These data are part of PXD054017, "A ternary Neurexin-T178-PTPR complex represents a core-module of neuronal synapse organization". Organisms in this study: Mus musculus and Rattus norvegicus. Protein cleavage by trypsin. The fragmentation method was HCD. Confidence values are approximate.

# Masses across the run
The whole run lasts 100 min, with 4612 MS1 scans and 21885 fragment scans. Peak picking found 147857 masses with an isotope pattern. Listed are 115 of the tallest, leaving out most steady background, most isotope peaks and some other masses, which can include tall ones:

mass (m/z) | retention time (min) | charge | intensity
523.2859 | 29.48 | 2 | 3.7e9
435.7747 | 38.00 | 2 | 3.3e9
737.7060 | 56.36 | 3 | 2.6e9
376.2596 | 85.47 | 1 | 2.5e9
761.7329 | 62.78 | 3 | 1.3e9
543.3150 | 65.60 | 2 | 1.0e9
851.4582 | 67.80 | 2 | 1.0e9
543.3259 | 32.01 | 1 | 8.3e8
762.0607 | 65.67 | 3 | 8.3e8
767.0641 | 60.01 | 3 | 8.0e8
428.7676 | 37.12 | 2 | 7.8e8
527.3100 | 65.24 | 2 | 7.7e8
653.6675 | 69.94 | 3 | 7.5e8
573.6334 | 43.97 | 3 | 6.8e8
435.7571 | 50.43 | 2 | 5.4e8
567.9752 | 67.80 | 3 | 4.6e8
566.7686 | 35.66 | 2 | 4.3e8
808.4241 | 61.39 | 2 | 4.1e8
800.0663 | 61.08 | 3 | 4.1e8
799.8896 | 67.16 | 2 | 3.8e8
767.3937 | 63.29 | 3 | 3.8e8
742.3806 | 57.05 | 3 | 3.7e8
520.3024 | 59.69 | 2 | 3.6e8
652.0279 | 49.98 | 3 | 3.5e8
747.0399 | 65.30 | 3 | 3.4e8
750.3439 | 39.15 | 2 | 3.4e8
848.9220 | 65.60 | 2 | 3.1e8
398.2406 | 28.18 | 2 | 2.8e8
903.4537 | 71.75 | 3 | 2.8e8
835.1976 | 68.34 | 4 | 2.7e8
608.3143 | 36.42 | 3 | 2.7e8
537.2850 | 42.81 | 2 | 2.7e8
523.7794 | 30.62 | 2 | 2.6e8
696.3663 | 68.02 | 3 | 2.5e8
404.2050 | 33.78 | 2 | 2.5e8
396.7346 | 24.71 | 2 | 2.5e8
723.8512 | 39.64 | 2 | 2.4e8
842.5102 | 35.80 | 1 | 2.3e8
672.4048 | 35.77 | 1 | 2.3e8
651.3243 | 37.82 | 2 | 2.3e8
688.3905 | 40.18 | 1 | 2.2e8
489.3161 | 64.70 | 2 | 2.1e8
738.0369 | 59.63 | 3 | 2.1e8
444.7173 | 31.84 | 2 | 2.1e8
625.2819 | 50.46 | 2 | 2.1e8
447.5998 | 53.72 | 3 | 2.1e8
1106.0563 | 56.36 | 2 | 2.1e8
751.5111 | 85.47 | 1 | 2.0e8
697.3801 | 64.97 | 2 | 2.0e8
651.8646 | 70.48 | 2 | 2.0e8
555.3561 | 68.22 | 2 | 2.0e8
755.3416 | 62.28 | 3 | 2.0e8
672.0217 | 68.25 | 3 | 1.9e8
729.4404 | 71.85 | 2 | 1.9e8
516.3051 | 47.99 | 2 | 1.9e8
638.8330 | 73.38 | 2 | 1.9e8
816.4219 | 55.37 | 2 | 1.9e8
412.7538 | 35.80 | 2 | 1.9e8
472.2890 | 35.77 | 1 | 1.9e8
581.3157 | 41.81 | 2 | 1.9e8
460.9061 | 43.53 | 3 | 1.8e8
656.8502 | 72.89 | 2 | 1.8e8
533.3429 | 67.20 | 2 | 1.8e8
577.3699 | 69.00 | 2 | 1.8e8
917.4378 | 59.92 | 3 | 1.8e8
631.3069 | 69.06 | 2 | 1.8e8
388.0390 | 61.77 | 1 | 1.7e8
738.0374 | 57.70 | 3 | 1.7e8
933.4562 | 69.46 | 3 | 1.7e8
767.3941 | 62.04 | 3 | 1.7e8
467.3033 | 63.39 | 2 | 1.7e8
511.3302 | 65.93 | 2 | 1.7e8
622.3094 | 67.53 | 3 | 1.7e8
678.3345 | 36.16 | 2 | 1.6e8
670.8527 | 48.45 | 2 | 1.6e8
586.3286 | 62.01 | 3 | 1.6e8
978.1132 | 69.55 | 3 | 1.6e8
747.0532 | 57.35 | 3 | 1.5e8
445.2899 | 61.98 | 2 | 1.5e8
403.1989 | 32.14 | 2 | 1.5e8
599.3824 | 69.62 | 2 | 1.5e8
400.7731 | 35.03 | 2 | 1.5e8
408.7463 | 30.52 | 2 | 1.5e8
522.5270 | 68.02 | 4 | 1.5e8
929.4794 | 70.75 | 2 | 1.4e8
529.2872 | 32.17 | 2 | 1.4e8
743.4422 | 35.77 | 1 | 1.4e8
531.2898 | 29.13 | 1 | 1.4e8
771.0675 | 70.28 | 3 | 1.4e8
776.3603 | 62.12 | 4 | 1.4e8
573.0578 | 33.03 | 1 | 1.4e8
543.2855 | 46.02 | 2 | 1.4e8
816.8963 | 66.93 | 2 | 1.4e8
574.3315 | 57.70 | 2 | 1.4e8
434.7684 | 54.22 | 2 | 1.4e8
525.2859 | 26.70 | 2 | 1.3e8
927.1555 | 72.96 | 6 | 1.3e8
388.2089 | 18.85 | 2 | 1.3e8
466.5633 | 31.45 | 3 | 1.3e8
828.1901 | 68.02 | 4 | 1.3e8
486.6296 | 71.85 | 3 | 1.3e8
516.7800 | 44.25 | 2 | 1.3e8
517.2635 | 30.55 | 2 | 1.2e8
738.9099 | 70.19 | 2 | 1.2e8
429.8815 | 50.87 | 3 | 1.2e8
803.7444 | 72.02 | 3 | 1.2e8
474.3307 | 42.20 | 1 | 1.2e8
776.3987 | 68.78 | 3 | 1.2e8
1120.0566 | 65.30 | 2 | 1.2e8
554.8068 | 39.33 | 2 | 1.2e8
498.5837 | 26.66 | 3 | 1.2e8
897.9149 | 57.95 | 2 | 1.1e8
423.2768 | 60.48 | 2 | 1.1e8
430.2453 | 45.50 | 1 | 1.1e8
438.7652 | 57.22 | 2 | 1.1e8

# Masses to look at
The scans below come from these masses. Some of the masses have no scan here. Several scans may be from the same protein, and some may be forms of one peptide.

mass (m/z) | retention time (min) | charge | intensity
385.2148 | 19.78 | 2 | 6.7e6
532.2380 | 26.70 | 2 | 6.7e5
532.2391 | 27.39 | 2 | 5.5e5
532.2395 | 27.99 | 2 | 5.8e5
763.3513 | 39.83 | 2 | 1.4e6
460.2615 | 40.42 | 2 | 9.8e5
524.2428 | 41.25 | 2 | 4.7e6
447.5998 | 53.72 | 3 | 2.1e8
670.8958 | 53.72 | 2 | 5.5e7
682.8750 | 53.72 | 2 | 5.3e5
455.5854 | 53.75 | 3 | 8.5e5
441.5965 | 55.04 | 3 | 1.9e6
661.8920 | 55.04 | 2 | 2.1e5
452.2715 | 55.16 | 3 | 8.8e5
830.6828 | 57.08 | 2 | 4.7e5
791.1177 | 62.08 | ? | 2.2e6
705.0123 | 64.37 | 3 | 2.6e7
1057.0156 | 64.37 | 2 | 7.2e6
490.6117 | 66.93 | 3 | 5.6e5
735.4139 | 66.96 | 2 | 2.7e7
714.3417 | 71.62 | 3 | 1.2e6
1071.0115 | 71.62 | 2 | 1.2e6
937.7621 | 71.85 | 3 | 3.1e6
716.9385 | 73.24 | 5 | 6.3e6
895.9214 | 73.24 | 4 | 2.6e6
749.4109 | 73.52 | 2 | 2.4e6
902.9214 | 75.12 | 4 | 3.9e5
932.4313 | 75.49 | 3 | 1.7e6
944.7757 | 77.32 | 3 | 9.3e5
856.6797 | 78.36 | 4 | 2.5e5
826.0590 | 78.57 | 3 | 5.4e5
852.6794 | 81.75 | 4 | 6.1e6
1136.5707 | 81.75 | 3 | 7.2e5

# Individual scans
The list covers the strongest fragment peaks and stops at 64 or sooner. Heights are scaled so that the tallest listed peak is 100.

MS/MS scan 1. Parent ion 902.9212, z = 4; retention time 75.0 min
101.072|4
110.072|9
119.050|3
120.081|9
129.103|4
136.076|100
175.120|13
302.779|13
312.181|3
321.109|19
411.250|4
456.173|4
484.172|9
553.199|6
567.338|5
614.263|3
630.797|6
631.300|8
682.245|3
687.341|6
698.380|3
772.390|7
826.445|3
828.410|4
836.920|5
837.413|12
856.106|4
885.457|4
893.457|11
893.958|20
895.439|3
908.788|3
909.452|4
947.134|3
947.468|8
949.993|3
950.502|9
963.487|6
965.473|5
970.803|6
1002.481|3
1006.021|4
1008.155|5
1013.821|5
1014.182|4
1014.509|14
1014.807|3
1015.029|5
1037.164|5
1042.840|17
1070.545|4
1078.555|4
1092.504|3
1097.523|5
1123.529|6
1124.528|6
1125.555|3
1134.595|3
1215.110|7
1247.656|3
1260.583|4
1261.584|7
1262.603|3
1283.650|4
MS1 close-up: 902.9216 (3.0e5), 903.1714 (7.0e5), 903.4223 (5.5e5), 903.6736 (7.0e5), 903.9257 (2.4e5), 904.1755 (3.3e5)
Interpreted peaks:
175.120 → y1
312.181 → y2
411.250 → y3
567.338 → y5
698.380 → y6
826.445 → y7
963.487 → y8
1123.529 → y9
1260.583 → y10
630.797 → y10^2
687.341 → y11^2
772.390 → y13^2
836.920 → y14^2
893.457 → y15^2
949.993 → y16^2
1134.595 → y19^2
321.109 → b2
484.172 → b3
828.410 → y14-NH3^2
553.199 → b4-H2O
682.245 → b5-H2O
456.173 → a3
101.072 → immonium Q
110.072 → immonium H
136.076 → immonium Y
631.300 → y10^2 isotope
893.958 → y15^2 isotope
1124.528 → y9 isotope
First choice: [Formyl]-EYYSEADASHC[Carbamidomethyl]IQQILEAVLHC[Carbamidomethyl]HQMGVVHR, 85%; other, 15%
From: Calcium/calmodulin-dependent protein kinase type II subunit beta (Camk2b, P28652, Mus musculus) (or a close relative)

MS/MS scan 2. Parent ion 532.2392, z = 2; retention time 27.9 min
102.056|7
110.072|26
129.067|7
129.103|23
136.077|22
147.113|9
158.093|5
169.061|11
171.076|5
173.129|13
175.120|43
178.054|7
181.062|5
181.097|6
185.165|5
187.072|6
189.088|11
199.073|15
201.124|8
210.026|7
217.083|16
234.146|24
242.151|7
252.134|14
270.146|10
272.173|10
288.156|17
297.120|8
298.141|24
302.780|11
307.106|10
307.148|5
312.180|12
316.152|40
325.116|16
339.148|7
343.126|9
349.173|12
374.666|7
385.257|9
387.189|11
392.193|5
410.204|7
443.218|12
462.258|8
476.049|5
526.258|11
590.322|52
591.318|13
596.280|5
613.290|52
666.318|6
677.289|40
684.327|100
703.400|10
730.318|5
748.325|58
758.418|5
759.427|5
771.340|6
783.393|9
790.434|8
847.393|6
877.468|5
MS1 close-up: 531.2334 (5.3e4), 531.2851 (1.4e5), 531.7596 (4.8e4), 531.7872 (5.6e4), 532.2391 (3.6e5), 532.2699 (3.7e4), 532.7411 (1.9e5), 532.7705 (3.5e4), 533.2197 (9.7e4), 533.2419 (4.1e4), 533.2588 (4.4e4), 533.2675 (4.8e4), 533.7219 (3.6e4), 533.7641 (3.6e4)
Interpreted peaks:
175.120 → y1
312.180 → y2
443.218 → y3
677.289 → y5
339.148 → y5^2
748.325 → y6
374.666 → y6^2
847.393 → y7
217.083 → b2
316.152 → b3
387.189 → b4
158.093 → y1-NH3
526.258 → y4-CH4SO
613.290 → y5-CH4SO
307.148 → y5-CH4SO^2
684.327 → y6-CH4SO
730.318 → y6-H2O
783.393 → y7-CH4SO
199.073 → b2-H2O
298.141 → b3-H2O
189.088 → a2
288.156 → a3
110.072 → immonium H
First choice: [Formyl]-STVASM[Oxidation]MHR, 85%; other, 15%
From: Calcium/calmodulin-dependent protein kinase type II subunit beta (Camk2b, P28652, Mus musculus) (or a close relative)

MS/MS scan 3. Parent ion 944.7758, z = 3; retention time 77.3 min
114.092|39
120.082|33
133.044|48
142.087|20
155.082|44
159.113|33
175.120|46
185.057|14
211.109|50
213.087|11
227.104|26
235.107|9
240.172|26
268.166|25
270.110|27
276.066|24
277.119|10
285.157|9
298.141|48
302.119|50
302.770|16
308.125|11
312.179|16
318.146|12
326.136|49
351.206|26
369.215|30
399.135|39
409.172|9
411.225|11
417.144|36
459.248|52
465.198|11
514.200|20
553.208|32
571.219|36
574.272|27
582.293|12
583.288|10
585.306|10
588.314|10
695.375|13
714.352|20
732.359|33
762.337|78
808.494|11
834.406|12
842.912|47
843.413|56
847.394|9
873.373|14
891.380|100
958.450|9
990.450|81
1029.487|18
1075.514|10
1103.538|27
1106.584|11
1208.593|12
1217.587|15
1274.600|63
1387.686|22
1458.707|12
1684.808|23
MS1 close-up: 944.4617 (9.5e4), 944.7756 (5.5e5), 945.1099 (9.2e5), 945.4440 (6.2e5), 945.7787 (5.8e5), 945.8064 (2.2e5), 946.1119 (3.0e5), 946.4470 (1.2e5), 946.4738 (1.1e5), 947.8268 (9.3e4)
Interpreted peaks:
175.120 → y1
312.179 → y2
459.248 → y3
574.272 → y4
762.337 → y6
891.380 → y7
990.450 → y8
1103.538 → y9
1217.587 → y10
1274.600 → y11
1387.686 → y12
1458.707 → y13
1684.808 → y15
842.912 → y15^2
1208.593 → y22^2
142.087 → b1
302.119 → b2
417.144 → b3
514.200 → b4
571.219 → b5
873.373 → y7-H2O
834.406 → y15-NH3^2
399.135 → b3-H2O
553.208 → b5-H2O
114.092 → a1
155.082 → internal PG
213.087 → internal DP
227.104 → internal EP
235.107 → internal SF
268.166 → internal PGL
270.110 → internal DPG
276.066 → internal C[Carbamidomethyl]D
277.119 → internal FE
285.157 → internal LGN
298.141 → internal PEA
369.215 → internal PGLT
411.225 → internal PEAL
465.198 → internal TSFE
582.293 → internal PEALGN
120.082 → immonium F
133.044 → immonium C(cam)
843.413 → y15^2 isotope
First choice: [Formyl]-IC[Carbamidomethyl]DPGLTSFEPEALGNLVEGMDFHR, 90%
From: Calcium/calmodulin-dependent protein kinase type II subunit beta (Camk2b, P28652, Mus musculus)

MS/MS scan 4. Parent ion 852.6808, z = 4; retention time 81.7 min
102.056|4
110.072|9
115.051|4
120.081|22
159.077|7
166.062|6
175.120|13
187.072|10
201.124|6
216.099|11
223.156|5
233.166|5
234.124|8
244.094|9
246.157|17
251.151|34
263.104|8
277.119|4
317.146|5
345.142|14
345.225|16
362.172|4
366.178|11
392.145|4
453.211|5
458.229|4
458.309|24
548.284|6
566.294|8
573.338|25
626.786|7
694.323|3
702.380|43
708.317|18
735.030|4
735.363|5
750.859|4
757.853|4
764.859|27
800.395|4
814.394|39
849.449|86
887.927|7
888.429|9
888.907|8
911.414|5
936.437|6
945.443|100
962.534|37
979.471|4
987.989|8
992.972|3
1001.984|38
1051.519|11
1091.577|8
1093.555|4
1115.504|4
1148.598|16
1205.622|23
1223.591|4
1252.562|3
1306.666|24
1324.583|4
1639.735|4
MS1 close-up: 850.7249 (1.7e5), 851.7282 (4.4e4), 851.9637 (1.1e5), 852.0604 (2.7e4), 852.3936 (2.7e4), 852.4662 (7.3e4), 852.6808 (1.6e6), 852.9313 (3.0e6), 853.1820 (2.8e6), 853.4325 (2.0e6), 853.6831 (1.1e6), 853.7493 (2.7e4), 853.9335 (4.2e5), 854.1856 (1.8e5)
Interpreted peaks:
175.120 → y1
246.157 → y2
345.225 → y3
458.309 → y4
573.338 → y5
702.380 → y6
849.449 → y7
962.534 → y8
1091.577 → y9
1148.598 → y10
1205.622 → y11
1306.666 → y12
251.151 → b2
366.178 → b3
453.211 → b4
566.294 → b5
911.414 → b8
1115.504 → b10
1252.562 → b11
626.786 → b11^2
708.317 → b12^2
764.859 → b13^2
814.394 → b14^2
887.927 → b15^2
945.443 → b16^2
1001.984 → b17^2
1051.519 → b18^2
735.030 → b19^3
1223.591 → b22^2
548.284 → b5-H2O
936.437 → b16-H2O^2
992.972 → b17-H2O^2
223.156 → a2
115.051 → internal GG
159.077 → internal TG
187.072 → internal EG
201.124 → internal SI
216.099 → internal TGG
244.094 → internal GGE
263.104 → internal FD
277.119 → internal FE
345.142 → internal TGGE
362.172 → internal VFD
392.145 → internal FED
102.056 → immonium E
110.072 → immonium H
120.081 → immonium F
735.363 → b19^3 isotope
888.429 → b15^2 isotope
First choice: LHDSISEEGFHYLVFDLVTGGELFEDIVAR, 99%
From: Calcium/calmodulin-dependent protein kinase type II subunit beta (Camk2b, P28652, Mus musculus) (or a close relative)

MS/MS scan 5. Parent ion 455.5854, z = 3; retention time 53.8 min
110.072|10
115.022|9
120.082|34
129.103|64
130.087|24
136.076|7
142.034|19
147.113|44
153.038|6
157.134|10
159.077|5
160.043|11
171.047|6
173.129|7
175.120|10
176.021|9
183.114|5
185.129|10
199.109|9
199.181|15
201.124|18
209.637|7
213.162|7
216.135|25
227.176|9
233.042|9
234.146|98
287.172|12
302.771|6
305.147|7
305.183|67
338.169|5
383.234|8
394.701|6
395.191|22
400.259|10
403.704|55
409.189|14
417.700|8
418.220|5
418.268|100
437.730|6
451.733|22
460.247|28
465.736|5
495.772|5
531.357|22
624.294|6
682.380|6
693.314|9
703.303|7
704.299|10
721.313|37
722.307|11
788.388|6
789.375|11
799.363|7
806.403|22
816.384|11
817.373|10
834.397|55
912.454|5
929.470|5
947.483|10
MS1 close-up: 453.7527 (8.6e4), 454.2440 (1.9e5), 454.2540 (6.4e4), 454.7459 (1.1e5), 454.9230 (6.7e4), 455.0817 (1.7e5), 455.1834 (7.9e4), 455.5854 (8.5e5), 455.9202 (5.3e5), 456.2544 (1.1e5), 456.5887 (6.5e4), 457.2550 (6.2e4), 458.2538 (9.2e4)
Interpreted peaks:
147.113 → y1
234.146 → y2
305.183 → y3
418.268 → y4
209.637 → y4^2
531.357 → y5
721.313 → b6
834.397 → b7
417.700 → b7^2
947.483 → b8
129.103 → y1-H2O
130.087 → y1-NH3
216.135 → y2-H2O
287.172 → y3-H2O
400.259 → y4-H2O
201.124 → y4-NH3^2
703.303 → b6-H2O
816.384 → b7-H2O
817.373 → b7-NH3
409.189 → b7-NH3^2
929.470 → b8-H2O
465.736 → b8-NH3^2
693.314 → a6
806.403 → a7
157.134 → internal LA-CO
159.077 → internal AS
185.129 → internal LA
199.181 → internal LL-CO
227.176 → internal LL
First choice: DLKPENLLLASK plus an aluminium ion in place of three protons (+23.958 Da), site not determined, 90%
From: Calcium/calmodulin-dependent protein kinase type II subunit beta (Camk2b, P28652, Mus musculus) (or a close relative)

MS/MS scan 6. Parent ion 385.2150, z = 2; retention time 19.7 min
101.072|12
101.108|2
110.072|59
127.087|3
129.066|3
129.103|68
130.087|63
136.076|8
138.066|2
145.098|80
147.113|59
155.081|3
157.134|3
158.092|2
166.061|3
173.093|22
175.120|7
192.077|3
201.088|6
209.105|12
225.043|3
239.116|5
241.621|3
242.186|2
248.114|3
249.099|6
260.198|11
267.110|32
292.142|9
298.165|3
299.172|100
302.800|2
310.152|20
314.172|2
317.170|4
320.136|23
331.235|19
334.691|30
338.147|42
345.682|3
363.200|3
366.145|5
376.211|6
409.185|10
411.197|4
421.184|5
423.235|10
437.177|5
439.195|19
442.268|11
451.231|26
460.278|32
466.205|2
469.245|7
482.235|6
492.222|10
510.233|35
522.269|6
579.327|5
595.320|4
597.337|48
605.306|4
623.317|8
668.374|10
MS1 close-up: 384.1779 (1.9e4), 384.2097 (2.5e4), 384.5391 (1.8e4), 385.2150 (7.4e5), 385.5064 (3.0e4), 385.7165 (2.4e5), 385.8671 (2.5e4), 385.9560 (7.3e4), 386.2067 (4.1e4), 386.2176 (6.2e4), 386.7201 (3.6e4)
Interpreted peaks:
147.113 → y1
260.198 → y2
331.235 → y3
460.278 → y4
597.337 → y5
299.172 → y5^2
668.374 → y6
334.691 → y6^2
173.093 → b2
310.152 → b3
439.195 → b4
510.233 → b5
623.317 → b6
129.103 → y1-H2O
130.087 → y1-NH3
242.186 → y2-H2O
442.268 → y4-H2O
579.327 → y5-H2O
155.081 → b2-H2O
292.142 → b3-H2O
421.184 → b4-H2O
492.222 → b5-H2O
605.306 → b6-H2O
145.098 → a2
411.197 → a4
482.235 → a5
595.320 → a6
376.211 → precursor-H2O^2
201.088 → internal EA
209.105 → internal AH
239.116 → internal HE-CO
249.099 → internal HE-H2O
267.110 → internal HE
314.172 → internal EAL
320.136 → internal AHE-H2O
338.147 → internal AHE
409.185 → internal AHEA
451.231 → internal HEAL
101.108 → immonium K
110.072 → immonium H
First choice: TAHEALK, 99%
From: Calcium/calmodulin-dependent protein kinase type II subunit beta (Camk2b, P28652, Mus musculus)

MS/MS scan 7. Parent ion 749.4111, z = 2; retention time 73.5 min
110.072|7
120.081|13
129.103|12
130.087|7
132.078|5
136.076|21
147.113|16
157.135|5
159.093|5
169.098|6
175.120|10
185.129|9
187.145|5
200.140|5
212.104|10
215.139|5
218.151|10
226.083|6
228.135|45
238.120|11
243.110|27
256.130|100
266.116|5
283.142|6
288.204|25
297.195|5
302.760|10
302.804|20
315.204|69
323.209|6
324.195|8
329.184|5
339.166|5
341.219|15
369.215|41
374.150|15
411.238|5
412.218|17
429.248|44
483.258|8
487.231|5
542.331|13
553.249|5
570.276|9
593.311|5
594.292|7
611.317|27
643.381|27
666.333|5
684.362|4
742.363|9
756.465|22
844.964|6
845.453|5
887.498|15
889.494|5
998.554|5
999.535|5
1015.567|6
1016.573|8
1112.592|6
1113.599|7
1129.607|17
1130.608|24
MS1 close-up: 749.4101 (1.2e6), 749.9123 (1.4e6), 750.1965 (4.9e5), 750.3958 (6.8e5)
Interpreted peaks:
147.113 → y1
218.151 → y2
315.204 → y3
429.248 → y4
542.331 → y5
643.381 → y6
756.465 → y7
887.498 → y8
1015.567 → y9
1129.607 → y10
256.130 → b2
369.215 → b3
483.258 → b4
611.317 → b5
742.363 → b6
129.103 → y1-H2O
130.087 → y1-NH3
200.140 → y2-H2O
297.195 → y3-H2O
411.238 → y4-H2O
412.218 → y4-NH3
1112.592 → y10-NH3
238.120 → b2-H2O
593.311 → b5-H2O
594.292 → b5-NH3
228.135 → a2
341.219 → a3
169.098 → internal PA
187.145 → internal LT-CO
212.104 → internal NP
215.139 → internal LT
243.110 → internal NQ
283.142 → internal NPA
329.184 → internal TIN
374.150 → internal NQM
1016.573 → y9 isotope
1113.599 → y10-NH3 isotope
First choice: [Formyl]-NLINQMLTINPAK, 90%
From: Calcium/calmodulin-dependent protein kinase type II subunit beta (Camk2b, P28652, Mus musculus) (or a close relative)

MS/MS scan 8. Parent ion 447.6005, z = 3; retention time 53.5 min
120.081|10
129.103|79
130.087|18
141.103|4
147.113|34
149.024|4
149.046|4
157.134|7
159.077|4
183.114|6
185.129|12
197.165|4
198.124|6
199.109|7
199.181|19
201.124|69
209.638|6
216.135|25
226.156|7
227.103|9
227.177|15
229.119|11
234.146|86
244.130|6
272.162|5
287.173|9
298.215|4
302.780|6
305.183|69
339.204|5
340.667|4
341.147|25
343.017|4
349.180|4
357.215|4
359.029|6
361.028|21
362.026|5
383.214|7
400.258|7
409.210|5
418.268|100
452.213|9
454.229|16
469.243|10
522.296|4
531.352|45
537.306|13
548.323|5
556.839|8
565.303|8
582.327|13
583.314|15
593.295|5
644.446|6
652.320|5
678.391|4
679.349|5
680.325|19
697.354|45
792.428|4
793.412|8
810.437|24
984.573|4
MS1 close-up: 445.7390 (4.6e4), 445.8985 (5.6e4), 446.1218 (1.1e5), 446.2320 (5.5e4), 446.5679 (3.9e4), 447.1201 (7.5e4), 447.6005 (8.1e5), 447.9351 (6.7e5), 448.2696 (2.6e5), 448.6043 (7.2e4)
Relative to scan 5, the neutral mass is about 23.95 Da lighter. The peaks in common include scan 5's y1, y2, y3, y4, y4^2 and y5. Shifted by that mass: scan 5's b6 to 697.354, b7 to 810.437.
Interpreted peaks:
147.113 → y1
234.146 → y2
305.183 → y3
418.268 → y4
209.638 → y4^2
531.352 → y5
984.573 → y9
556.839 → y10^2
229.119 → b2
357.215 → b3
583.314 → b5
697.354 → b6
349.180 → b6^2
810.437 → b7
129.103 → y1-H2O
130.087 → y1-NH3
216.135 → y2-H2O
287.173 → y3-H2O
400.258 → y4-H2O
548.323 → y10-NH3^2
339.204 → b3-H2O
565.303 → b5-H2O
679.349 → b6-H2O
680.325 → b6-NH3
340.667 → b6-NH3^2
792.428 → b7-H2O
793.412 → b7-NH3
201.124 → a2
157.134 → internal LA-CO
159.077 → internal AS
185.129 → internal LA
199.109 → internal PE-CO
199.181 → internal LL-CO
226.156 → internal KP
227.103 → internal PE
227.177 → internal LL
272.162 → internal LAS
298.215 → internal LLA
341.147 → internal PEN
454.229 → internal PENL
469.243 → internal KPEN
First choice: DLKPENLLLASK, 99%
From: Calcium/calmodulin-dependent protein kinase type II subunit beta (Camk2b, P28652, Mus musculus) (or a close relative)

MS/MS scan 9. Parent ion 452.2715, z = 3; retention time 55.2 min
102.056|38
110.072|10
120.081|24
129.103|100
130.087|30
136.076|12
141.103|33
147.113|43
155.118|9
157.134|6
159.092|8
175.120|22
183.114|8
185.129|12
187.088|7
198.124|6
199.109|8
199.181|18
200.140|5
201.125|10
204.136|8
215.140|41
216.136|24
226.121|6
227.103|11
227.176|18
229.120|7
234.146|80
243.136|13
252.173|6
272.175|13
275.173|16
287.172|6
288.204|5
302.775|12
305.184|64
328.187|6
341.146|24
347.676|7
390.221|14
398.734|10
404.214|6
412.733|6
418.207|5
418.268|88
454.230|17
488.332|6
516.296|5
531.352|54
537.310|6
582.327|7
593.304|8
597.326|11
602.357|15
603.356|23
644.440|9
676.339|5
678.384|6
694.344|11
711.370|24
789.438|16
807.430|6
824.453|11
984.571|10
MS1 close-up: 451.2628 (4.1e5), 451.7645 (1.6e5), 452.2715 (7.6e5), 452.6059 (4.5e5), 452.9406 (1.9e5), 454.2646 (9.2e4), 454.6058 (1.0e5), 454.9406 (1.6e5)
Interpreted peaks: none
First choice: unassigned

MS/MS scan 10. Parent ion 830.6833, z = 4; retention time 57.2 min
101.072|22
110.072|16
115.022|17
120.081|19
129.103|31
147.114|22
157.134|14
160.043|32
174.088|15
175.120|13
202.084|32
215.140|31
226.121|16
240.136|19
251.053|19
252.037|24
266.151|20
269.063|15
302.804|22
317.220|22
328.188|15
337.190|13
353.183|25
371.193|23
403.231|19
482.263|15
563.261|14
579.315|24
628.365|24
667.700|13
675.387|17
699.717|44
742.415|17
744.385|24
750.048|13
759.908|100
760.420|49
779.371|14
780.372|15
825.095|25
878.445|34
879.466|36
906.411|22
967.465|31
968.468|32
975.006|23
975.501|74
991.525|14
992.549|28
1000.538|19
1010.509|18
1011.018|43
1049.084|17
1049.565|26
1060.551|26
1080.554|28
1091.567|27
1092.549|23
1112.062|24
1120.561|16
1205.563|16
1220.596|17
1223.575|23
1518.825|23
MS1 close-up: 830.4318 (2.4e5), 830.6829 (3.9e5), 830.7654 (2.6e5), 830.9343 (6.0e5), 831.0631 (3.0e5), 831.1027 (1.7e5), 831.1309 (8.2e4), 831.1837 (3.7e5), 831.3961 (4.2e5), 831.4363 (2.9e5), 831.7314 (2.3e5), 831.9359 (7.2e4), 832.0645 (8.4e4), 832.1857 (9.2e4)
Interpreted peaks:
147.114 → y1
317.220 → y3
628.365 → y6
742.415 → y7
879.466 → y8
992.549 → y9
1518.825 → y14
759.908 → y14^2
1000.538 → y19^2
1049.084 → y20^2
699.717 → y20^3
202.084 → b2
1223.575 → b12
780.372 → b16^2
129.103 → y1-H2O
991.525 → y19-H2O^2
1205.563 → b12-H2O
174.088 → a2
240.136 → internal PAA
266.151 → internal PPA
337.190 → internal PPAA
482.263 → internal PAALE
579.315 → internal PPAALE
101.072 → immonium Q
110.072 → immonium H
First choice: NSSAITS[Phospho]PKGSLPPAALEPQTTVIHNPVDGIK, 40%; NSS[Phospho]AITSPKGSLPPAALEPQTTVIHNPVDGIK, 25%; NSSAIT[Phospho]SPKGSLPPAALEPQTTVIHNPVDGIK, 10%; other, 25%
Localization is not certain.
From: Calcium/calmodulin-dependent protein kinase type II subunit beta (Camk2b, P28652, Mus musculus), if the peptide is right

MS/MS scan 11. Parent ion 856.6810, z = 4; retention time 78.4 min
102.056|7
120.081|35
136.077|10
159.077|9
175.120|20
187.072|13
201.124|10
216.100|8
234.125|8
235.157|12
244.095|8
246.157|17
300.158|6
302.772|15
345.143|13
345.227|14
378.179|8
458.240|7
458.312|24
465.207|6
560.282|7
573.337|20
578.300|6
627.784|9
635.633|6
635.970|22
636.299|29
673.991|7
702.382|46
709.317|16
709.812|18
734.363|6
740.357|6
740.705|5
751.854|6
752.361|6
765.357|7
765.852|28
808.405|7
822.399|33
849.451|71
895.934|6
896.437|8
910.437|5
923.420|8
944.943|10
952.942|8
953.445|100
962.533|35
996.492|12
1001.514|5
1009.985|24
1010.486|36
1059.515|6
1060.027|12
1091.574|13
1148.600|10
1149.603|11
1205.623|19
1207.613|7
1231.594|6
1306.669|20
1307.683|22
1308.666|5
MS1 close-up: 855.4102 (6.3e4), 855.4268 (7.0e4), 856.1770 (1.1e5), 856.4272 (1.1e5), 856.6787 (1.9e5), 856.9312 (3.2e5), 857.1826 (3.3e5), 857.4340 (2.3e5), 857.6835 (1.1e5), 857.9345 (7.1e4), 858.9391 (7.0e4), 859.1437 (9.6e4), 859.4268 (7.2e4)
Compared with scan 4, this peptide measures about 16.00 Da heavier. The peaks in common include that scan's y5, y6, y7, y8, y9, y10, y11 and y12. Shifted by that mass, divided by the ion's charge: scan 4's b14^2 to 822.399, b15^2 to 895.934, b16^2 to 953.445, b17^2 to 1009.985, b18^2 to 1059.515.
Interpreted peaks:
175.120 → y1
246.157 → y2
345.227 → y3
458.312 → y4
573.337 → y5
702.382 → y6
849.451 → y7
962.533 → y8
1091.574 → y9
1148.600 → y10
1205.623 → y11
1306.669 → y12
822.399 → b14^2
895.934 → b15^2
953.445 → b16^2
635.970 → b16^3
1009.985 → b17^2
1059.515 → b18^2
740.357 → b19^3
1231.594 → b22^2
159.077 → internal TG
187.072 → internal EG
201.124 → internal SI
216.100 → internal TGG
244.095 → internal GGE
300.158 → internal GEL
345.143 → internal TGGE
102.056 → immonium E
120.081 → immonium F
136.077 → immonium Y
636.299 → b16^3 isotope
896.437 → b15^2 isotope
1010.486 → b17^2 isotope
1149.603 → y10 isotope
1307.683 → y12 isotope
First choice: LHDSISEEGFH[Oxidation]YLVFDLVTGGELFEDIVAR, 50%; LH[Oxidation]DSISEEGFHYLVFDLVTGGELFEDIVAR, 15%; other, 35%
Localization is not certain.
From: Calcium/calmodulin-dependent protein kinase type II subunit beta (Camk2b, P28652, Mus musculus) (or a close relative), if the peptide is right

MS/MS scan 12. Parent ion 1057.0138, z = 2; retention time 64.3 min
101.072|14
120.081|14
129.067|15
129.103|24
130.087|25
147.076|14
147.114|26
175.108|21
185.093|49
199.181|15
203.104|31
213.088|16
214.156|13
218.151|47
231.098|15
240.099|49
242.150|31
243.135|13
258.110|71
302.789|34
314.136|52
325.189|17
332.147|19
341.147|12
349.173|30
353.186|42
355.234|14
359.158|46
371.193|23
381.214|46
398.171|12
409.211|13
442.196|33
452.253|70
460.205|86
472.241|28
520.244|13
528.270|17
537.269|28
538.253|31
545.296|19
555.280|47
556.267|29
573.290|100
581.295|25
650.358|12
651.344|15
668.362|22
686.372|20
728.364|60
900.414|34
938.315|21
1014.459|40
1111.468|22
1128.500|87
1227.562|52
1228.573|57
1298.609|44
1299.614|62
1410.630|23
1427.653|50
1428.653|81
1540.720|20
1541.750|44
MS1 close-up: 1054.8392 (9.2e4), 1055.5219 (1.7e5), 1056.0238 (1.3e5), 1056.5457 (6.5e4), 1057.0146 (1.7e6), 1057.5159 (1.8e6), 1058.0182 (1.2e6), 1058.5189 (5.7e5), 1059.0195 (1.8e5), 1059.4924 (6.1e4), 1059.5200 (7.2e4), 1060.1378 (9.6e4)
Interpreted peaks:
147.114 → y1
218.151 → y2
381.214 → y3
452.253 → y4
581.295 → y5
728.364 → y6
900.414 → y8
1014.459 → y9
1128.500 → y10
1227.562 → y11
1298.609 → y12
1427.653 → y13
1540.720 → y14
203.104 → b2
332.147 → b3
460.205 → b4
573.290 → b5
686.372 → b6
129.103 → y1-H2O
130.087 → y1-NH3
1111.468 → y10-NH3
1410.630 → y13-NH3
185.093 → b2-H2O
314.136 → b3-H2O
442.196 → b4-H2O
555.280 → b5-H2O
556.267 → b5-NH3
668.362 → b6-H2O
175.108 → a2
545.296 → a5
213.088 → internal TE-H2O
214.156 → internal QL-CO
231.098 → internal TE
240.099 → internal EQ-H2O
242.150 → internal QL
243.135 → internal IE
258.110 → internal EQ
341.147 → internal TEQ-H2O
353.186 → internal EQL-H2O
355.234 → internal QLI
359.158 → internal TEQ
371.193 → internal EQL
472.241 → internal TEQL
101.072 → immonium Q
120.081 → immonium F
1228.573 → y11 isotope
1299.614 → y12 isotope
1428.653 → y13 isotope
First choice: TTEQLIEAVNNGDFEAYAK, 99%
From: Calcium/calmodulin-dependent protein kinase type II subunit beta (Camk2b, P28652, Mus musculus)

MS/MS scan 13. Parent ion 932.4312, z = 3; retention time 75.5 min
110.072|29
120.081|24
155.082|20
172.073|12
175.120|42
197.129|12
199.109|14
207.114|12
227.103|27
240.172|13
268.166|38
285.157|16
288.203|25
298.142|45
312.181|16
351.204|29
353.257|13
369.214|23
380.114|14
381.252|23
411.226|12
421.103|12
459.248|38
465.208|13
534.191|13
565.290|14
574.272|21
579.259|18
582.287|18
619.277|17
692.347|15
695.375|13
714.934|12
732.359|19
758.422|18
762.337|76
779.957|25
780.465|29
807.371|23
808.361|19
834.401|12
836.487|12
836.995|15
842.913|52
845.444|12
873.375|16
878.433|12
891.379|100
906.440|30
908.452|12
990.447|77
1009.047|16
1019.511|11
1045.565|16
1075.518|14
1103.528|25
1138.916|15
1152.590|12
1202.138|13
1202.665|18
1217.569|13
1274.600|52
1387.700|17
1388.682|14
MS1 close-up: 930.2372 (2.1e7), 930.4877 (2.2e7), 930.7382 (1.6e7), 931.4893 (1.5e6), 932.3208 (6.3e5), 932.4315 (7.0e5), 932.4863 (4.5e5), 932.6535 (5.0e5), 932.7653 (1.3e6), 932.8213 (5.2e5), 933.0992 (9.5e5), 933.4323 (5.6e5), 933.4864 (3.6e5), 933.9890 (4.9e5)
Compared with scan 3, this peptide measures about 37.03 Da lighter. The peaks in common include scan 3's y6, y7, y8, y9, y10, y11, y12 and y15^2. Shifted by that mass: that scan's b3 to 380.114, b5 to 534.191.
Interpreted peaks:
175.120 → y1
312.181 → y2
459.248 → y3
574.272 → y4
762.337 → y6
891.379 → y7
990.447 → y8
1103.528 → y9
1217.569 → y10
1274.600 → y11
1387.700 → y12
842.913 → y15^2
380.114 → b3
534.191 → b5
873.375 → y7-H2O
834.401 → y15-NH3^2
155.082 → internal PG
172.073 → internal GN
199.109 → internal EP-CO
227.103 → internal EP
268.166 → internal PGL
285.157 → internal LGN
298.142 → internal PEA
369.214 → internal PGLT
411.226 → internal PEAL
421.103 → internal C[Trioxidation]DPG
582.287 → internal PEALGN
110.072 → immonium H
120.081 → immonium F
First choice: IC[Trioxidation]DPGLTSFEPEALGNLVEGMDFHR, 85%; other, 15%
From: Calcium/calmodulin-dependent protein kinase type II subunit beta (Camk2b, P28652, Mus musculus)

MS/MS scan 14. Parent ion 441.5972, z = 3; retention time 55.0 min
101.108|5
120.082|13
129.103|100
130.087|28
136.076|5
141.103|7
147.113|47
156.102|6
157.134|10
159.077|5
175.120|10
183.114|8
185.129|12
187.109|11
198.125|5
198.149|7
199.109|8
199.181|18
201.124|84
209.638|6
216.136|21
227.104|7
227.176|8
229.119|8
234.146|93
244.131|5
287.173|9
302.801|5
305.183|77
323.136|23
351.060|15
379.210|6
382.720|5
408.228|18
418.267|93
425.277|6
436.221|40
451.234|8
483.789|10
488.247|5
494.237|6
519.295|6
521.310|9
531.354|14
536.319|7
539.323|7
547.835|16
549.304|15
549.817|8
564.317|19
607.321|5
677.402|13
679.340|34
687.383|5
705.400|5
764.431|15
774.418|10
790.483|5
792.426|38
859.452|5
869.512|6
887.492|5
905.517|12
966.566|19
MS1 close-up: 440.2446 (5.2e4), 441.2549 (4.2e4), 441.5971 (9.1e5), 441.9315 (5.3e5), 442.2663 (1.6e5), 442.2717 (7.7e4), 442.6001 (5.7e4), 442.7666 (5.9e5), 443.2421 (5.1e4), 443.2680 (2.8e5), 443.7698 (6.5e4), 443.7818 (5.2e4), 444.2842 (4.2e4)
Against scan 8, this peptide measures about 18.01 Da lighter. Recurring here: scan 8's b2, y1, y2, y3, y4, y4^2 and y5. Moved by the same mass, divided by the ion's charge: that scan's b6 to 679.340, b7 to 792.426, y9 to 966.566, y10^2 to 547.835.
Interpreted peaks:
147.113 → y1
234.146 → y2
305.183 → y3
418.267 → y4
209.638 → y4^2
531.354 → y5
869.512 → y8
966.566 → y9
483.789 → y9^2
547.835 → y10^2
229.119 → b2
679.340 → b6
792.426 → b7
905.517 → b8
129.103 → y1-H2O
130.087 → y1-NH3
216.136 → y2-H2O
287.173 → y3-H2O
539.323 → y10-NH3^2
774.418 → b7-H2O
536.319 → b10-H2O^2
201.124 → a2
764.431 → a7
157.134 → internal LA-CO
159.077 → internal AS
185.129 → internal LA
199.181 → internal LL-CO
227.176 → internal LL
323.136 → internal PE[Dehydrated]N
436.221 → internal PE[Dehydrated]NL
451.234 → internal KPE[Dehydrated]N
549.304 → internal PE[Dehydrated]NLL
101.108 → immonium K
First choice: DLKPE[Dehydrated]NLLLASK, 85%; other, 15%
From: Calcium/calmodulin-dependent protein kinase type II subunit beta (Camk2b, P28652, Mus musculus) (or a close relative)

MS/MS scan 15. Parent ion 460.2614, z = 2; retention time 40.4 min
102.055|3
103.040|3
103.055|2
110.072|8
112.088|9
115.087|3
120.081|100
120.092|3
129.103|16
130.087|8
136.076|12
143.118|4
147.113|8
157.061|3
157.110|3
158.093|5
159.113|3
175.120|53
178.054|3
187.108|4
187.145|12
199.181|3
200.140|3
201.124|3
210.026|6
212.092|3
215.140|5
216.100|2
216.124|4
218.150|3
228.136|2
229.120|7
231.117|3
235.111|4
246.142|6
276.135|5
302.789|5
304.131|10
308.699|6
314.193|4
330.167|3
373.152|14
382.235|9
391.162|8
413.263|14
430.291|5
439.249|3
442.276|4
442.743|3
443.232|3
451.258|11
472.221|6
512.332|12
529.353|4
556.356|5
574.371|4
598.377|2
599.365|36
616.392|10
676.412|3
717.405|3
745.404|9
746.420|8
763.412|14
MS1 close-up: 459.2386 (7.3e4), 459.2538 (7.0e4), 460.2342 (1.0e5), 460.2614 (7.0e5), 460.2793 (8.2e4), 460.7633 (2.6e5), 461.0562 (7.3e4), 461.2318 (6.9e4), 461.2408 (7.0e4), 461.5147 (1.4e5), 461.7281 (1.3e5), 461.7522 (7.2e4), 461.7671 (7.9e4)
Interpreted peaks:
175.120 → y1
430.291 → y3
529.353 → y4
616.392 → y5
308.699 → y5^2
382.235 → y6^2
157.061 → b2
304.131 → b3
391.162 → b4
745.404 → b7
157.110 → y1-H2O
158.093 → y1-NH3
314.193 → y2-NH3
413.263 → y3-NH3
512.332 → y4-NH3
598.377 → y5-H2O
599.365 → y5-NH3
373.152 → b4-H2O
472.221 → b5-H2O
276.135 → a3
717.405 → a7
451.258 → precursor-H2O^2
159.113 → internal SV-CO
187.108 → internal SV
235.111 → internal FS
442.276 → internal SVVR
112.088 → immonium R-NH3
120.081 → immonium F
First choice: [Formyl]-GAFSVVRR, 85%; other, 15%
From: Calcium/calmodulin-dependent protein kinase type II subunit beta (Camk2b, P28652, Mus musculus) (or a close relative)

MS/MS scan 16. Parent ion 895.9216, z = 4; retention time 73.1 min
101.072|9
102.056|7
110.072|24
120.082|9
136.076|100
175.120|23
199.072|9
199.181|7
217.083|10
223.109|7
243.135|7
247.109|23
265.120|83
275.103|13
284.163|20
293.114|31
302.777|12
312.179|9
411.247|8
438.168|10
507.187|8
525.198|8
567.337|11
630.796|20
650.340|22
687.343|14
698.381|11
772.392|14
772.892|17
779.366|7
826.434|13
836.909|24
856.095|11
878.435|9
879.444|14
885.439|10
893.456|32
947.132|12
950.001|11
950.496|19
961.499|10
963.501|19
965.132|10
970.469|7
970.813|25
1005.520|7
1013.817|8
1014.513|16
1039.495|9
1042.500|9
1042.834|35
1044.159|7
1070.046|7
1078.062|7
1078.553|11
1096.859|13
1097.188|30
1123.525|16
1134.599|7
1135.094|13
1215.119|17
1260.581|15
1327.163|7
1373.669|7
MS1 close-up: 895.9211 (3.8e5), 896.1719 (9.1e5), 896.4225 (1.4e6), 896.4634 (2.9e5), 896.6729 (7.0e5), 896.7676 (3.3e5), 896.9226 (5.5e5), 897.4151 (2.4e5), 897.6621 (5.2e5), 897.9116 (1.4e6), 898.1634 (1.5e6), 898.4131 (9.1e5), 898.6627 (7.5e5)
Against scan 1, this peptide measures about 28.00 Da lighter. The peaks in common include scan 1's y10, y10^2, y11^2, y13^2, y14^2, y15^2, y16^2 and y19^2. Shifted by that mass: that scan's b2 to 293.114.
Interpreted peaks:
175.120 → y1
312.179 → y2
411.247 → y3
567.337 → y5
698.381 → y6
826.434 → y7
963.501 → y8
1123.525 → y9
1260.581 → y10
630.796 → y10^2
1373.669 → y11
687.343 → y11^2
772.392 → y13^2
836.909 → y14^2
893.456 → y15^2
950.001 → y16^2
1078.062 → y18^2
1134.599 → y19^2
970.469 → y25^3
1042.500 → y27^3
1096.859 → y28^3
293.114 → b2
1005.520 → y17-NH3^2
275.103 → b2-H2O
438.168 → b3-H2O
525.198 → b4-H2O
102.056 → a1
265.120 → a2
199.072 → internal SE-H2O
217.083 → internal SE
243.135 → internal LE
101.072 → immonium Q
110.072 → immonium H
136.076 → immonium Y
772.892 → y13^2 isotope
950.496 → y16^2 isotope
1097.188 → y28^3 isotope
1135.094 → y19^2 isotope
First choice: EYYSEADASHC[Carbamidomethyl]IQQILEAVLHC[Carbamidomethyl]HQMGVVHR, 99%
From: Calcium/calmodulin-dependent protein kinase type II subunit beta (Camk2b, P28652, Mus musculus) (or a close relative)

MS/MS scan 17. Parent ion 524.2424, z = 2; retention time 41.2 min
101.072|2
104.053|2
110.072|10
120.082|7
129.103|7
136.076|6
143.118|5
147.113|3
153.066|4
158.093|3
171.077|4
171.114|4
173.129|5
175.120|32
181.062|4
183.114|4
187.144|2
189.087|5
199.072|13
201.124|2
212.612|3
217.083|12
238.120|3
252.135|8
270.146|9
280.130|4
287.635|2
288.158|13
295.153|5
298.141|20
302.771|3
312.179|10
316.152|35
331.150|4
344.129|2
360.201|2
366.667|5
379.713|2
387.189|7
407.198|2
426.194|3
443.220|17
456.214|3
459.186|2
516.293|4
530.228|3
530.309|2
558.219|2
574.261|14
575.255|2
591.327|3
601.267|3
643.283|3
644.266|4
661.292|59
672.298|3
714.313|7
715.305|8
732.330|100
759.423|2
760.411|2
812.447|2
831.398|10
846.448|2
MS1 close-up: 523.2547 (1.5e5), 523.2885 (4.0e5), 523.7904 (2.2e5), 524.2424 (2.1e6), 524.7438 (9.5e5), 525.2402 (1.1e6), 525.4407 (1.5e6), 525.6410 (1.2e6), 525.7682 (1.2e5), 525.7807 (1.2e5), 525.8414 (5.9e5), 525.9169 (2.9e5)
Compared with scan 2, the neutral mass is about 15.99 Da lighter. Recurring here: that scan's b2, b3, b4, y1, y2 and y3. Moved by the same mass, divided by the ion's charge: that scan's y5 to 661.292, y5^2 to 331.150, y6 to 732.330, y6^2 to 366.667, y7 to 831.398.
Interpreted peaks:
175.120 → y1
312.179 → y2
443.220 → y3
574.261 → y4
287.635 → y4^2
661.292 → y5
331.150 → y5^2
732.330 → y6
366.667 → y6^2
831.398 → y7
217.083 → b2
316.152 → b3
387.189 → b4
158.093 → y1-NH3
295.153 → y2-NH3
426.194 → y3-NH3
643.283 → y5-H2O
644.266 → y5-NH3
714.313 → y6-H2O
715.305 → y6-NH3
407.198 → y7-H2O^2
199.072 → b2-H2O
298.141 → b3-H2O
456.214 → b5-H2O
189.087 → a2
288.158 → a3
143.118 → internal VA-CO
171.114 → internal VA
173.129 → internal TV-CO
183.114 → internal TV-H2O
201.124 → internal TV
104.053 → immonium M
110.072 → immonium H
First choice: [Formyl]-STVASMMHR, 90%
From: Calcium/calmodulin-dependent protein kinase type II subunit beta (Camk2b, P28652, Mus musculus) (or a close relative)

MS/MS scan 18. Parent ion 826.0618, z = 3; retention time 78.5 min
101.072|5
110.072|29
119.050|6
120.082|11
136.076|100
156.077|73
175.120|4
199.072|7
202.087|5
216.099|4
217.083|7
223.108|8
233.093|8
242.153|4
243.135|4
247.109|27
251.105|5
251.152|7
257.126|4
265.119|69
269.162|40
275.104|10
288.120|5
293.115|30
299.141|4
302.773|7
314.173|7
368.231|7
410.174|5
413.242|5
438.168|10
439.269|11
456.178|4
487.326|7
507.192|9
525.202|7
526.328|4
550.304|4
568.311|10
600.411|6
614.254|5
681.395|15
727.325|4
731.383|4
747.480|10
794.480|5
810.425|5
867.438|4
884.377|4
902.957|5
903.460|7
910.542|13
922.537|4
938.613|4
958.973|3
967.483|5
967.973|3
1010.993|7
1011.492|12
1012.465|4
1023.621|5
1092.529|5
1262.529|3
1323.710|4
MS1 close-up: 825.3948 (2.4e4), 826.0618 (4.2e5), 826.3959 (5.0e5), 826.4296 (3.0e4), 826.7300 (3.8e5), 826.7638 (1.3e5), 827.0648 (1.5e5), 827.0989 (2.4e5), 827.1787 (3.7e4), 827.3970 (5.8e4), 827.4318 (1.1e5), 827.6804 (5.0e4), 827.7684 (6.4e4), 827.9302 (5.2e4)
Interpreted peaks:
156.077 → y1
269.162 → y2
368.231 → y3
439.269 → y4
568.311 → y5
681.395 → y6
794.480 → y7
922.537 → y8
1323.710 → y11
867.438 → y15^2
902.957 → y16^2
967.483 → y17^2
1010.993 → y18^2
1092.529 → y19^2
293.115 → b2
456.178 → b3
251.152 → y2-H2O
550.304 → y5-H2O
958.973 → y17-NH3^2
275.104 → b2-H2O
438.168 → b3-H2O
525.202 → b4-H2O
265.119 → a2
199.072 → internal SE-H2O
217.083 → internal SE
223.108 → internal YS-CO
233.093 → internal YS-H2O
242.153 → internal IQ
243.135 → internal LE
251.105 → internal YS
257.126 → internal QQ
288.120 → internal SEA
314.173 → internal LEA
413.242 → internal LEAV
101.072 → immonium Q
110.072 → immonium H
136.076 → immonium Y
903.460 → y16^2 isotope
1011.492 → y18^2 isotope
First choice: EYYSEADASHC[Carbamidomethyl]IQQILEAVLH, 90%
From: Calcium/calmodulin-dependent protein kinase type II subunit beta (Camk2b, P28652, Mus musculus) (or a close relative)

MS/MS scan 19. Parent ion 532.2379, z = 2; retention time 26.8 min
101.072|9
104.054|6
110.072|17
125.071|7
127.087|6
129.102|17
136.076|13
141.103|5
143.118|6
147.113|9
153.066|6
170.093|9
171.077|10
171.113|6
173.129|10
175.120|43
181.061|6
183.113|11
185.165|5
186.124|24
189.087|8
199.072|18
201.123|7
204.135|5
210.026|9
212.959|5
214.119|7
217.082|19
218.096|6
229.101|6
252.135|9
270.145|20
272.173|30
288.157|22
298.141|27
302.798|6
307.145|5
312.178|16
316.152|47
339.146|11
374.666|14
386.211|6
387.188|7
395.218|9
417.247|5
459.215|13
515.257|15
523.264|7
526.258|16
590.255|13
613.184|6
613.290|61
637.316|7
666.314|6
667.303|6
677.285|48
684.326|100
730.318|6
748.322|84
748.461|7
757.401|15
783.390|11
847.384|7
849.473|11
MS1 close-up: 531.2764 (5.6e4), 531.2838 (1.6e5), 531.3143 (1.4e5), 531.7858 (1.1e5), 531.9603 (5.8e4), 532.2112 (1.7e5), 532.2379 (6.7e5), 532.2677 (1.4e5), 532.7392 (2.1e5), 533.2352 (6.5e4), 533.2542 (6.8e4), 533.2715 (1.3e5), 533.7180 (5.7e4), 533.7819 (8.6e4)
The same precursor as scan 2. A modification may sit on another residue here, which would move the fragments between the two sites. Recurring here: that scan's b4, y1, y2, y5, y5^2, y6, y6^2 and y7.
Interpreted peaks:
175.120 → y1
312.178 → y2
459.215 → y3
590.255 → y4
677.285 → y5
339.146 → y5^2
748.322 → y6
374.666 → y6^2
847.384 → y7
217.082 → b2
316.152 → b3
387.188 → b4
395.218 → y3-CH4SO
526.258 → y4-CH4SO
613.290 → y5-CH4SO
307.145 → y5-CH4SO^2
684.326 → y6-CH4SO
730.318 → y6-H2O
783.390 → y7-CH4SO
199.072 → b2-H2O
298.141 → b3-H2O
189.087 → a2
288.157 → a3
143.118 → internal VA-CO
171.113 → internal VA
173.129 → internal TV-CO
183.113 → internal TV-H2O
201.123 → internal TV
104.054 → immonium M
110.072 → immonium H
First choice: [Formyl]-STVASMM[Oxidation]HR, 85%; other, 15%
From: Calcium/calmodulin-dependent protein kinase type II subunit beta (Camk2b, P28652, Mus musculus) (or a close relative)

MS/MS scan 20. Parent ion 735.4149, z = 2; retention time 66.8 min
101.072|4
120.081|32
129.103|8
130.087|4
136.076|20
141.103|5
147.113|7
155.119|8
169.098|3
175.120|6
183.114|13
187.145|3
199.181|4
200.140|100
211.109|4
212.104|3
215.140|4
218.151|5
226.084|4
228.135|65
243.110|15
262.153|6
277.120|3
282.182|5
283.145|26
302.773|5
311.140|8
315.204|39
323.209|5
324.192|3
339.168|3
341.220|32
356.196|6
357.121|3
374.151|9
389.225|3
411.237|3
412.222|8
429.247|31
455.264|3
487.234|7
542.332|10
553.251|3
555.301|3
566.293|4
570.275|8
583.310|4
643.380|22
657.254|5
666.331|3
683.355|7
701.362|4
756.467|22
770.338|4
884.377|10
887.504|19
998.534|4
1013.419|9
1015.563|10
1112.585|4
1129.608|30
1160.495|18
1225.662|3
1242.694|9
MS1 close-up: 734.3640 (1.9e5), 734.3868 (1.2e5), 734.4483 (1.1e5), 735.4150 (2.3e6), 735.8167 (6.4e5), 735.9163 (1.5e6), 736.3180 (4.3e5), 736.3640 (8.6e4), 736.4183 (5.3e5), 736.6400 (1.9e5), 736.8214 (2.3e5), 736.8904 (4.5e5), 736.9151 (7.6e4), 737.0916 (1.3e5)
Compared with scan 7, the neutral mass is about 27.99 Da lighter. Shared peaks include that scan's y3, y4, y5, y6, y7, y8, y9 and y10. Shifted by that mass: scan 7's b2 to 228.135, b3 to 341.220, b4 to 455.264.
Interpreted peaks:
147.113 → y1
218.151 → y2
315.204 → y3
429.247 → y4
542.332 → y5
643.380 → y6
756.467 → y7
887.504 → y8
1015.563 → y9
1129.608 → y10
1242.694 → y11
228.135 → b2
341.220 → b3
455.264 → b4
129.103 → y1-H2O
130.087 → y1-NH3
411.237 → y4-H2O
412.222 → y4-NH3
998.534 → y9-NH3
1112.585 → y10-NH3
1225.662 → y11-NH3
211.109 → b2-NH3
323.209 → b3-H2O
324.192 → b3-NH3
566.293 → b5-NH3
200.140 → a2
141.103 → internal PA-CO
169.098 → internal PA
187.145 → internal LT-CO
212.104 → internal NP
215.140 → internal LT
243.110 → internal NQ
356.196 → internal INQ
374.151 → internal NQM
487.234 → internal INQM
101.072 → immonium Q
First choice: NLINQMLTINPAK, 99%
From: Calcium/calmodulin-dependent protein kinase type II subunit beta (Camk2b, P28652, Mus musculus) (or a close relative)

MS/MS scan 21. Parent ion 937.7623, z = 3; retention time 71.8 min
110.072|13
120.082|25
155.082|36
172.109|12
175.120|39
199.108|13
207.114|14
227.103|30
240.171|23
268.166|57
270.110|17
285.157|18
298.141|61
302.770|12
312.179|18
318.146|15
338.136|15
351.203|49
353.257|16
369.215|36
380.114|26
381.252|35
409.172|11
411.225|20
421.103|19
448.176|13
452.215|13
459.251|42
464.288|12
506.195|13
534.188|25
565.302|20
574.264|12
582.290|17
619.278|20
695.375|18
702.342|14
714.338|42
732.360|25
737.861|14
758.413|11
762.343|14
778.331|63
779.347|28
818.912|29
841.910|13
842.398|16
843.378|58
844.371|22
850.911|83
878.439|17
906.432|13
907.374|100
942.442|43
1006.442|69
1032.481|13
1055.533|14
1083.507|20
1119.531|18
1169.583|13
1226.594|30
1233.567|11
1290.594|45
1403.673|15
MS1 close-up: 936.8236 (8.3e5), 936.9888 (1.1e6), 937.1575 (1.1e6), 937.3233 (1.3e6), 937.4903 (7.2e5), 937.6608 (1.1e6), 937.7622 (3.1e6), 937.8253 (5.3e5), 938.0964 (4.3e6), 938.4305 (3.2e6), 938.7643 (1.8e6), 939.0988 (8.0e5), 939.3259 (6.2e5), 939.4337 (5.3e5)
Relative to scan 13, the neutral mass is about 15.99 Da heavier. The peaks in common include scan 13's b3, b5, y1, y2 and y3. Moved by the same mass: scan 13's y6 to 778.331, y7 to 907.374, y8 to 1006.442, y9 to 1119.531, y10 to 1233.567.
Interpreted peaks:
175.120 → y1
312.179 → y2
459.251 → y3
778.331 → y6
907.374 → y7
1006.442 → y8
1119.531 → y9
1233.567 → y10
1290.594 → y11
1403.673 → y12
702.342 → y12^2
737.861 → y13^2
850.911 → y15^2
1032.481 → y18^2
380.114 → b3
534.188 → b5
714.338 → y6-CH4SO
843.378 → y7-CH4SO
942.442 → y8-CH4SO
1055.533 → y9-CH4SO
1226.594 → y11-CH4SO
818.912 → y15-CH4SO^2
841.910 → y15-H2O^2
842.398 → y15-NH3^2
906.432 → y16-H2O^2
506.195 → a5
155.082 → internal PG
199.108 → internal EP-CO
227.103 → internal EP
268.166 → internal PGL
270.110 → internal DPG
285.157 → internal LGN
298.141 → internal PEA
369.215 → internal PGLT
411.225 → internal PEAL
421.103 → internal C[Trioxidation]DPG
582.290 → internal PEALGN
110.072 → immonium H
120.082 → immonium F
First choice: IC[Trioxidation]DPGLTSFEPEALGNLVEGM[Oxidation]DFHR, 85%; other, 15%
From: Calcium/calmodulin-dependent protein kinase type II subunit beta (Camk2b, P28652, Mus musculus)

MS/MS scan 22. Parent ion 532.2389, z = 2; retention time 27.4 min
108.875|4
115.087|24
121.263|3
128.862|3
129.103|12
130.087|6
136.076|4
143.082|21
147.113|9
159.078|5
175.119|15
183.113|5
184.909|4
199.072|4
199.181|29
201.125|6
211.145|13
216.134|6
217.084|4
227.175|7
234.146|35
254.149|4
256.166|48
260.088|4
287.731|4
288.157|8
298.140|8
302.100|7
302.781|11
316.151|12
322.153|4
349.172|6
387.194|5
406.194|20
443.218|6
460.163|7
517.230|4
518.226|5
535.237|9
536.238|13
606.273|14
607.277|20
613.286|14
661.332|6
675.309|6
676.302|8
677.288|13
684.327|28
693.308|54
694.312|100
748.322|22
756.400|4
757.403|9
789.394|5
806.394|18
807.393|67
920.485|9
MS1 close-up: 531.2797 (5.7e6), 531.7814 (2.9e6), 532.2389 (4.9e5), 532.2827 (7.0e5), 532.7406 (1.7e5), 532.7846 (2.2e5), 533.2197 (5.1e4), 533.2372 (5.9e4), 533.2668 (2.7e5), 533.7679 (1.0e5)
Interpreted peaks:
175.119 → y1
443.218 → y3
677.288 → y5
748.322 → y6
217.084 → b2
316.151 → b3
387.194 → b4
613.286 → y5-CH4SO
684.327 → y6-CH4SO
199.072 → b2-H2O
298.140 → b3-H2O
288.157 → a3
First choice: [Formyl]-STVASM[Oxidation]MHR, 35%; other, 65%
From: Calcium/calmodulin-dependent protein kinase type II subunit beta (Camk2b, P28652, Mus musculus) (or a close relative), if the peptide is right

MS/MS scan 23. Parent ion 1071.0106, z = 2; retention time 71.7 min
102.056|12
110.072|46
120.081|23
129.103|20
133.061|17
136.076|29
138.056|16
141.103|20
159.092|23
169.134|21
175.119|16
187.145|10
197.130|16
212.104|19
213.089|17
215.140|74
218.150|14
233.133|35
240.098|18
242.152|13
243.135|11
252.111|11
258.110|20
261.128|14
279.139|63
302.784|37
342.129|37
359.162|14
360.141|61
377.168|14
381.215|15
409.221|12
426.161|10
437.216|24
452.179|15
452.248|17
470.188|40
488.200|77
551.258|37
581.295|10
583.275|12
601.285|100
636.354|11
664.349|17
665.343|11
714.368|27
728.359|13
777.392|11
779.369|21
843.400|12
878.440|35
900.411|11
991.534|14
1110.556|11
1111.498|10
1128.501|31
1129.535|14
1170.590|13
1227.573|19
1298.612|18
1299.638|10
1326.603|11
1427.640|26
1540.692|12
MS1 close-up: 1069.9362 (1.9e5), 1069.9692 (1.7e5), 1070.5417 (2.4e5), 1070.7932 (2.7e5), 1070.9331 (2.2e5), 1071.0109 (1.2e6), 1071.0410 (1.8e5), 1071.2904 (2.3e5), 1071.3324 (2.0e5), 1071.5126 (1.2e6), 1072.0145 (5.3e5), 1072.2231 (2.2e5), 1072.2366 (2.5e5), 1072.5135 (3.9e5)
Relative to scan 12, this peptide measures about 27.99 Da heavier. Shared peaks include scan 12's y3, y4, y5, y6, y8, y10, y11 and y13. Shifted by that mass: scan 12's b3 to 360.141, b4 to 488.200, b5 to 601.285, b6 to 714.368.
Interpreted peaks:
218.150 → y2
381.215 → y3
452.248 → y4
581.295 → y5
728.359 → y6
900.411 → y8
1128.501 → y10
1227.573 → y11
1427.640 → y13
360.141 → b3
488.200 → b4
601.285 → b5
714.368 → b6
843.400 → b7
1298.612 → b12
129.103 → y1-H2O
213.089 → b2-H2O
342.129 → b3-H2O
470.188 → b4-H2O
583.275 → b5-H2O
102.056 → a1
215.140 → internal IE-CO
240.098 → internal EQ-H2O
242.152 → internal QL
243.135 → internal IE
258.110 → internal EQ
120.081 → immonium F
136.076 → immonium Y
First choice: [Formyl]-TTEQLIEAVNNGDFEAYAK, 90%
From: Calcium/calmodulin-dependent protein kinase type II subunit beta (Camk2b, P28652, Mus musculus)

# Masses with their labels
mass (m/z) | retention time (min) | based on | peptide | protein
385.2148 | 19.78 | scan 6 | TAHEALK | Camk2b
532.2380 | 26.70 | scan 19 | [Formyl]-STVASMM[Oxidation]HR | Camk2b (or a close relative)
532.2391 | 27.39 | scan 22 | [Formyl]-STVASM[Oxidation]MHR (only a guess) | Camk2b (or a close relative), if the peptide is right
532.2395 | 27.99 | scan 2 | [Formyl]-STVASM[Oxidation]MHR | Camk2b (or a close relative)
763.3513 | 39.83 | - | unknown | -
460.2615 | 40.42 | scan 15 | [Formyl]-GAFSVVRR | Camk2b (or a close relative)
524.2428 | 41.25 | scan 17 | [Formyl]-STVASMMHR | Camk2b (or a close relative)
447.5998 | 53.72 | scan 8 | DLKPENLLLASK | Camk2b (or a close relative)
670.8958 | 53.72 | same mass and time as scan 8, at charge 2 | DLKPENLLLASK | Camk2b (or a close relative)
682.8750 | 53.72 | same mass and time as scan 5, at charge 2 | DLKPENLLLASK with an aluminium ion in place of three protons (+23.958 Da) (unlocalised) | Camk2b (or a close relative)
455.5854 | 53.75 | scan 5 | DLKPENLLLASK with an aluminium ion in place of three protons (+23.958 Da) (unlocalised) | Camk2b (or a close relative)
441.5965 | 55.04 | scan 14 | DLKPE[Dehydrated]NLLLASK | Camk2b (or a close relative)
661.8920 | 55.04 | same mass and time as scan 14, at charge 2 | DLKPE[Dehydrated]NLLLASK | Camk2b (or a close relative)
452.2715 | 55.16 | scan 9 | unknown | -
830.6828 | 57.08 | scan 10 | NSSAITS[Phospho]PKGSLPPAALEPQTTVIHNPVDGIK (only a guess) | Camk2b, if the peptide is right
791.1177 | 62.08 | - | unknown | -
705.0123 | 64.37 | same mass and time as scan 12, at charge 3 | TTEQLIEAVNNGDFEAYAK | Camk2b
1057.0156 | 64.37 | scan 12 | TTEQLIEAVNNGDFEAYAK | Camk2b
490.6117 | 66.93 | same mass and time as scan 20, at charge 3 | NLINQMLTINPAK | Camk2b (or a close relative)
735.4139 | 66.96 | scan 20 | NLINQMLTINPAK | Camk2b (or a close relative)
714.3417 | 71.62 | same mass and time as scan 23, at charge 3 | [Formyl]-TTEQLIEAVNNGDFEAYAK | Camk2b
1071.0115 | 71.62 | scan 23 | [Formyl]-TTEQLIEAVNNGDFEAYAK | Camk2b
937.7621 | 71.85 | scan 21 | IC[Trioxidation]DPGLTSFEPEALGNLVEGM[Oxidation]DFHR | Camk2b
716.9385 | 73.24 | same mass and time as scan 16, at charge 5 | EYYSEADASHC[Carbamidomethyl]IQQILEAVLHC[Carbamidomethyl]HQMGVVHR | Camk2b (or a close relative)
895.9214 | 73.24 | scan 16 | EYYSEADASHC[Carbamidomethyl]IQQILEAVLHC[Carbamidomethyl]HQMGVVHR | Camk2b (or a close relative)
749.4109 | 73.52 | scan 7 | [Formyl]-NLINQMLTINPAK | Camk2b (or a close relative)
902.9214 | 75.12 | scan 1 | [Formyl]-EYYSEADASHC[Carbamidomethyl]IQQILEAVLHC[Carbamidomethyl]HQMGVVHR | Camk2b (or a close relative)
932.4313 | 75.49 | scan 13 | IC[Trioxidation]DPGLTSFEPEALGNLVEGMDFHR | Camk2b
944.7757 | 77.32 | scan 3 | [Formyl]-IC[Carbamidomethyl]DPGLTSFEPEALGNLVEGMDFHR | Camk2b
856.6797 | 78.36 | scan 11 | LHDSISEEGFH[Oxidation]YLVFDLVTGGELFEDIVAR (uncertain) | Camk2b (or a close relative), if the peptide is right
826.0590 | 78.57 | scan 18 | EYYSEADASHC[Carbamidomethyl]IQQILEAVLH | Camk2b (or a close relative)
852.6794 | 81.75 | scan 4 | LHDSISEEGFHYLVFDLVTGGELFEDIVAR | Camk2b (or a close relative)
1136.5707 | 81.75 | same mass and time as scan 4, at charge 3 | LHDSISEEGFHYLVFDLVTGGELFEDIVAR | Camk2b (or a close relative)

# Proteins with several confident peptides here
- Scans 1, 2, 3, 4, 5, 6, 7, 8, 12, 13, 14, 15, 16, 17, 18, 19, 20, 21 and 23: 10 peptides of Calcium/calmodulin-dependent protein kinase type II subunit beta (Camk2b, P28652, Mus musculus). These scans cover residues 23-30, 76-147, 247-259, 262-268, 276-284 and 417-460 of its 542 residues. 7 of the peptides could also come from a close relative. Scans 10, 11 and 22 may belong here too.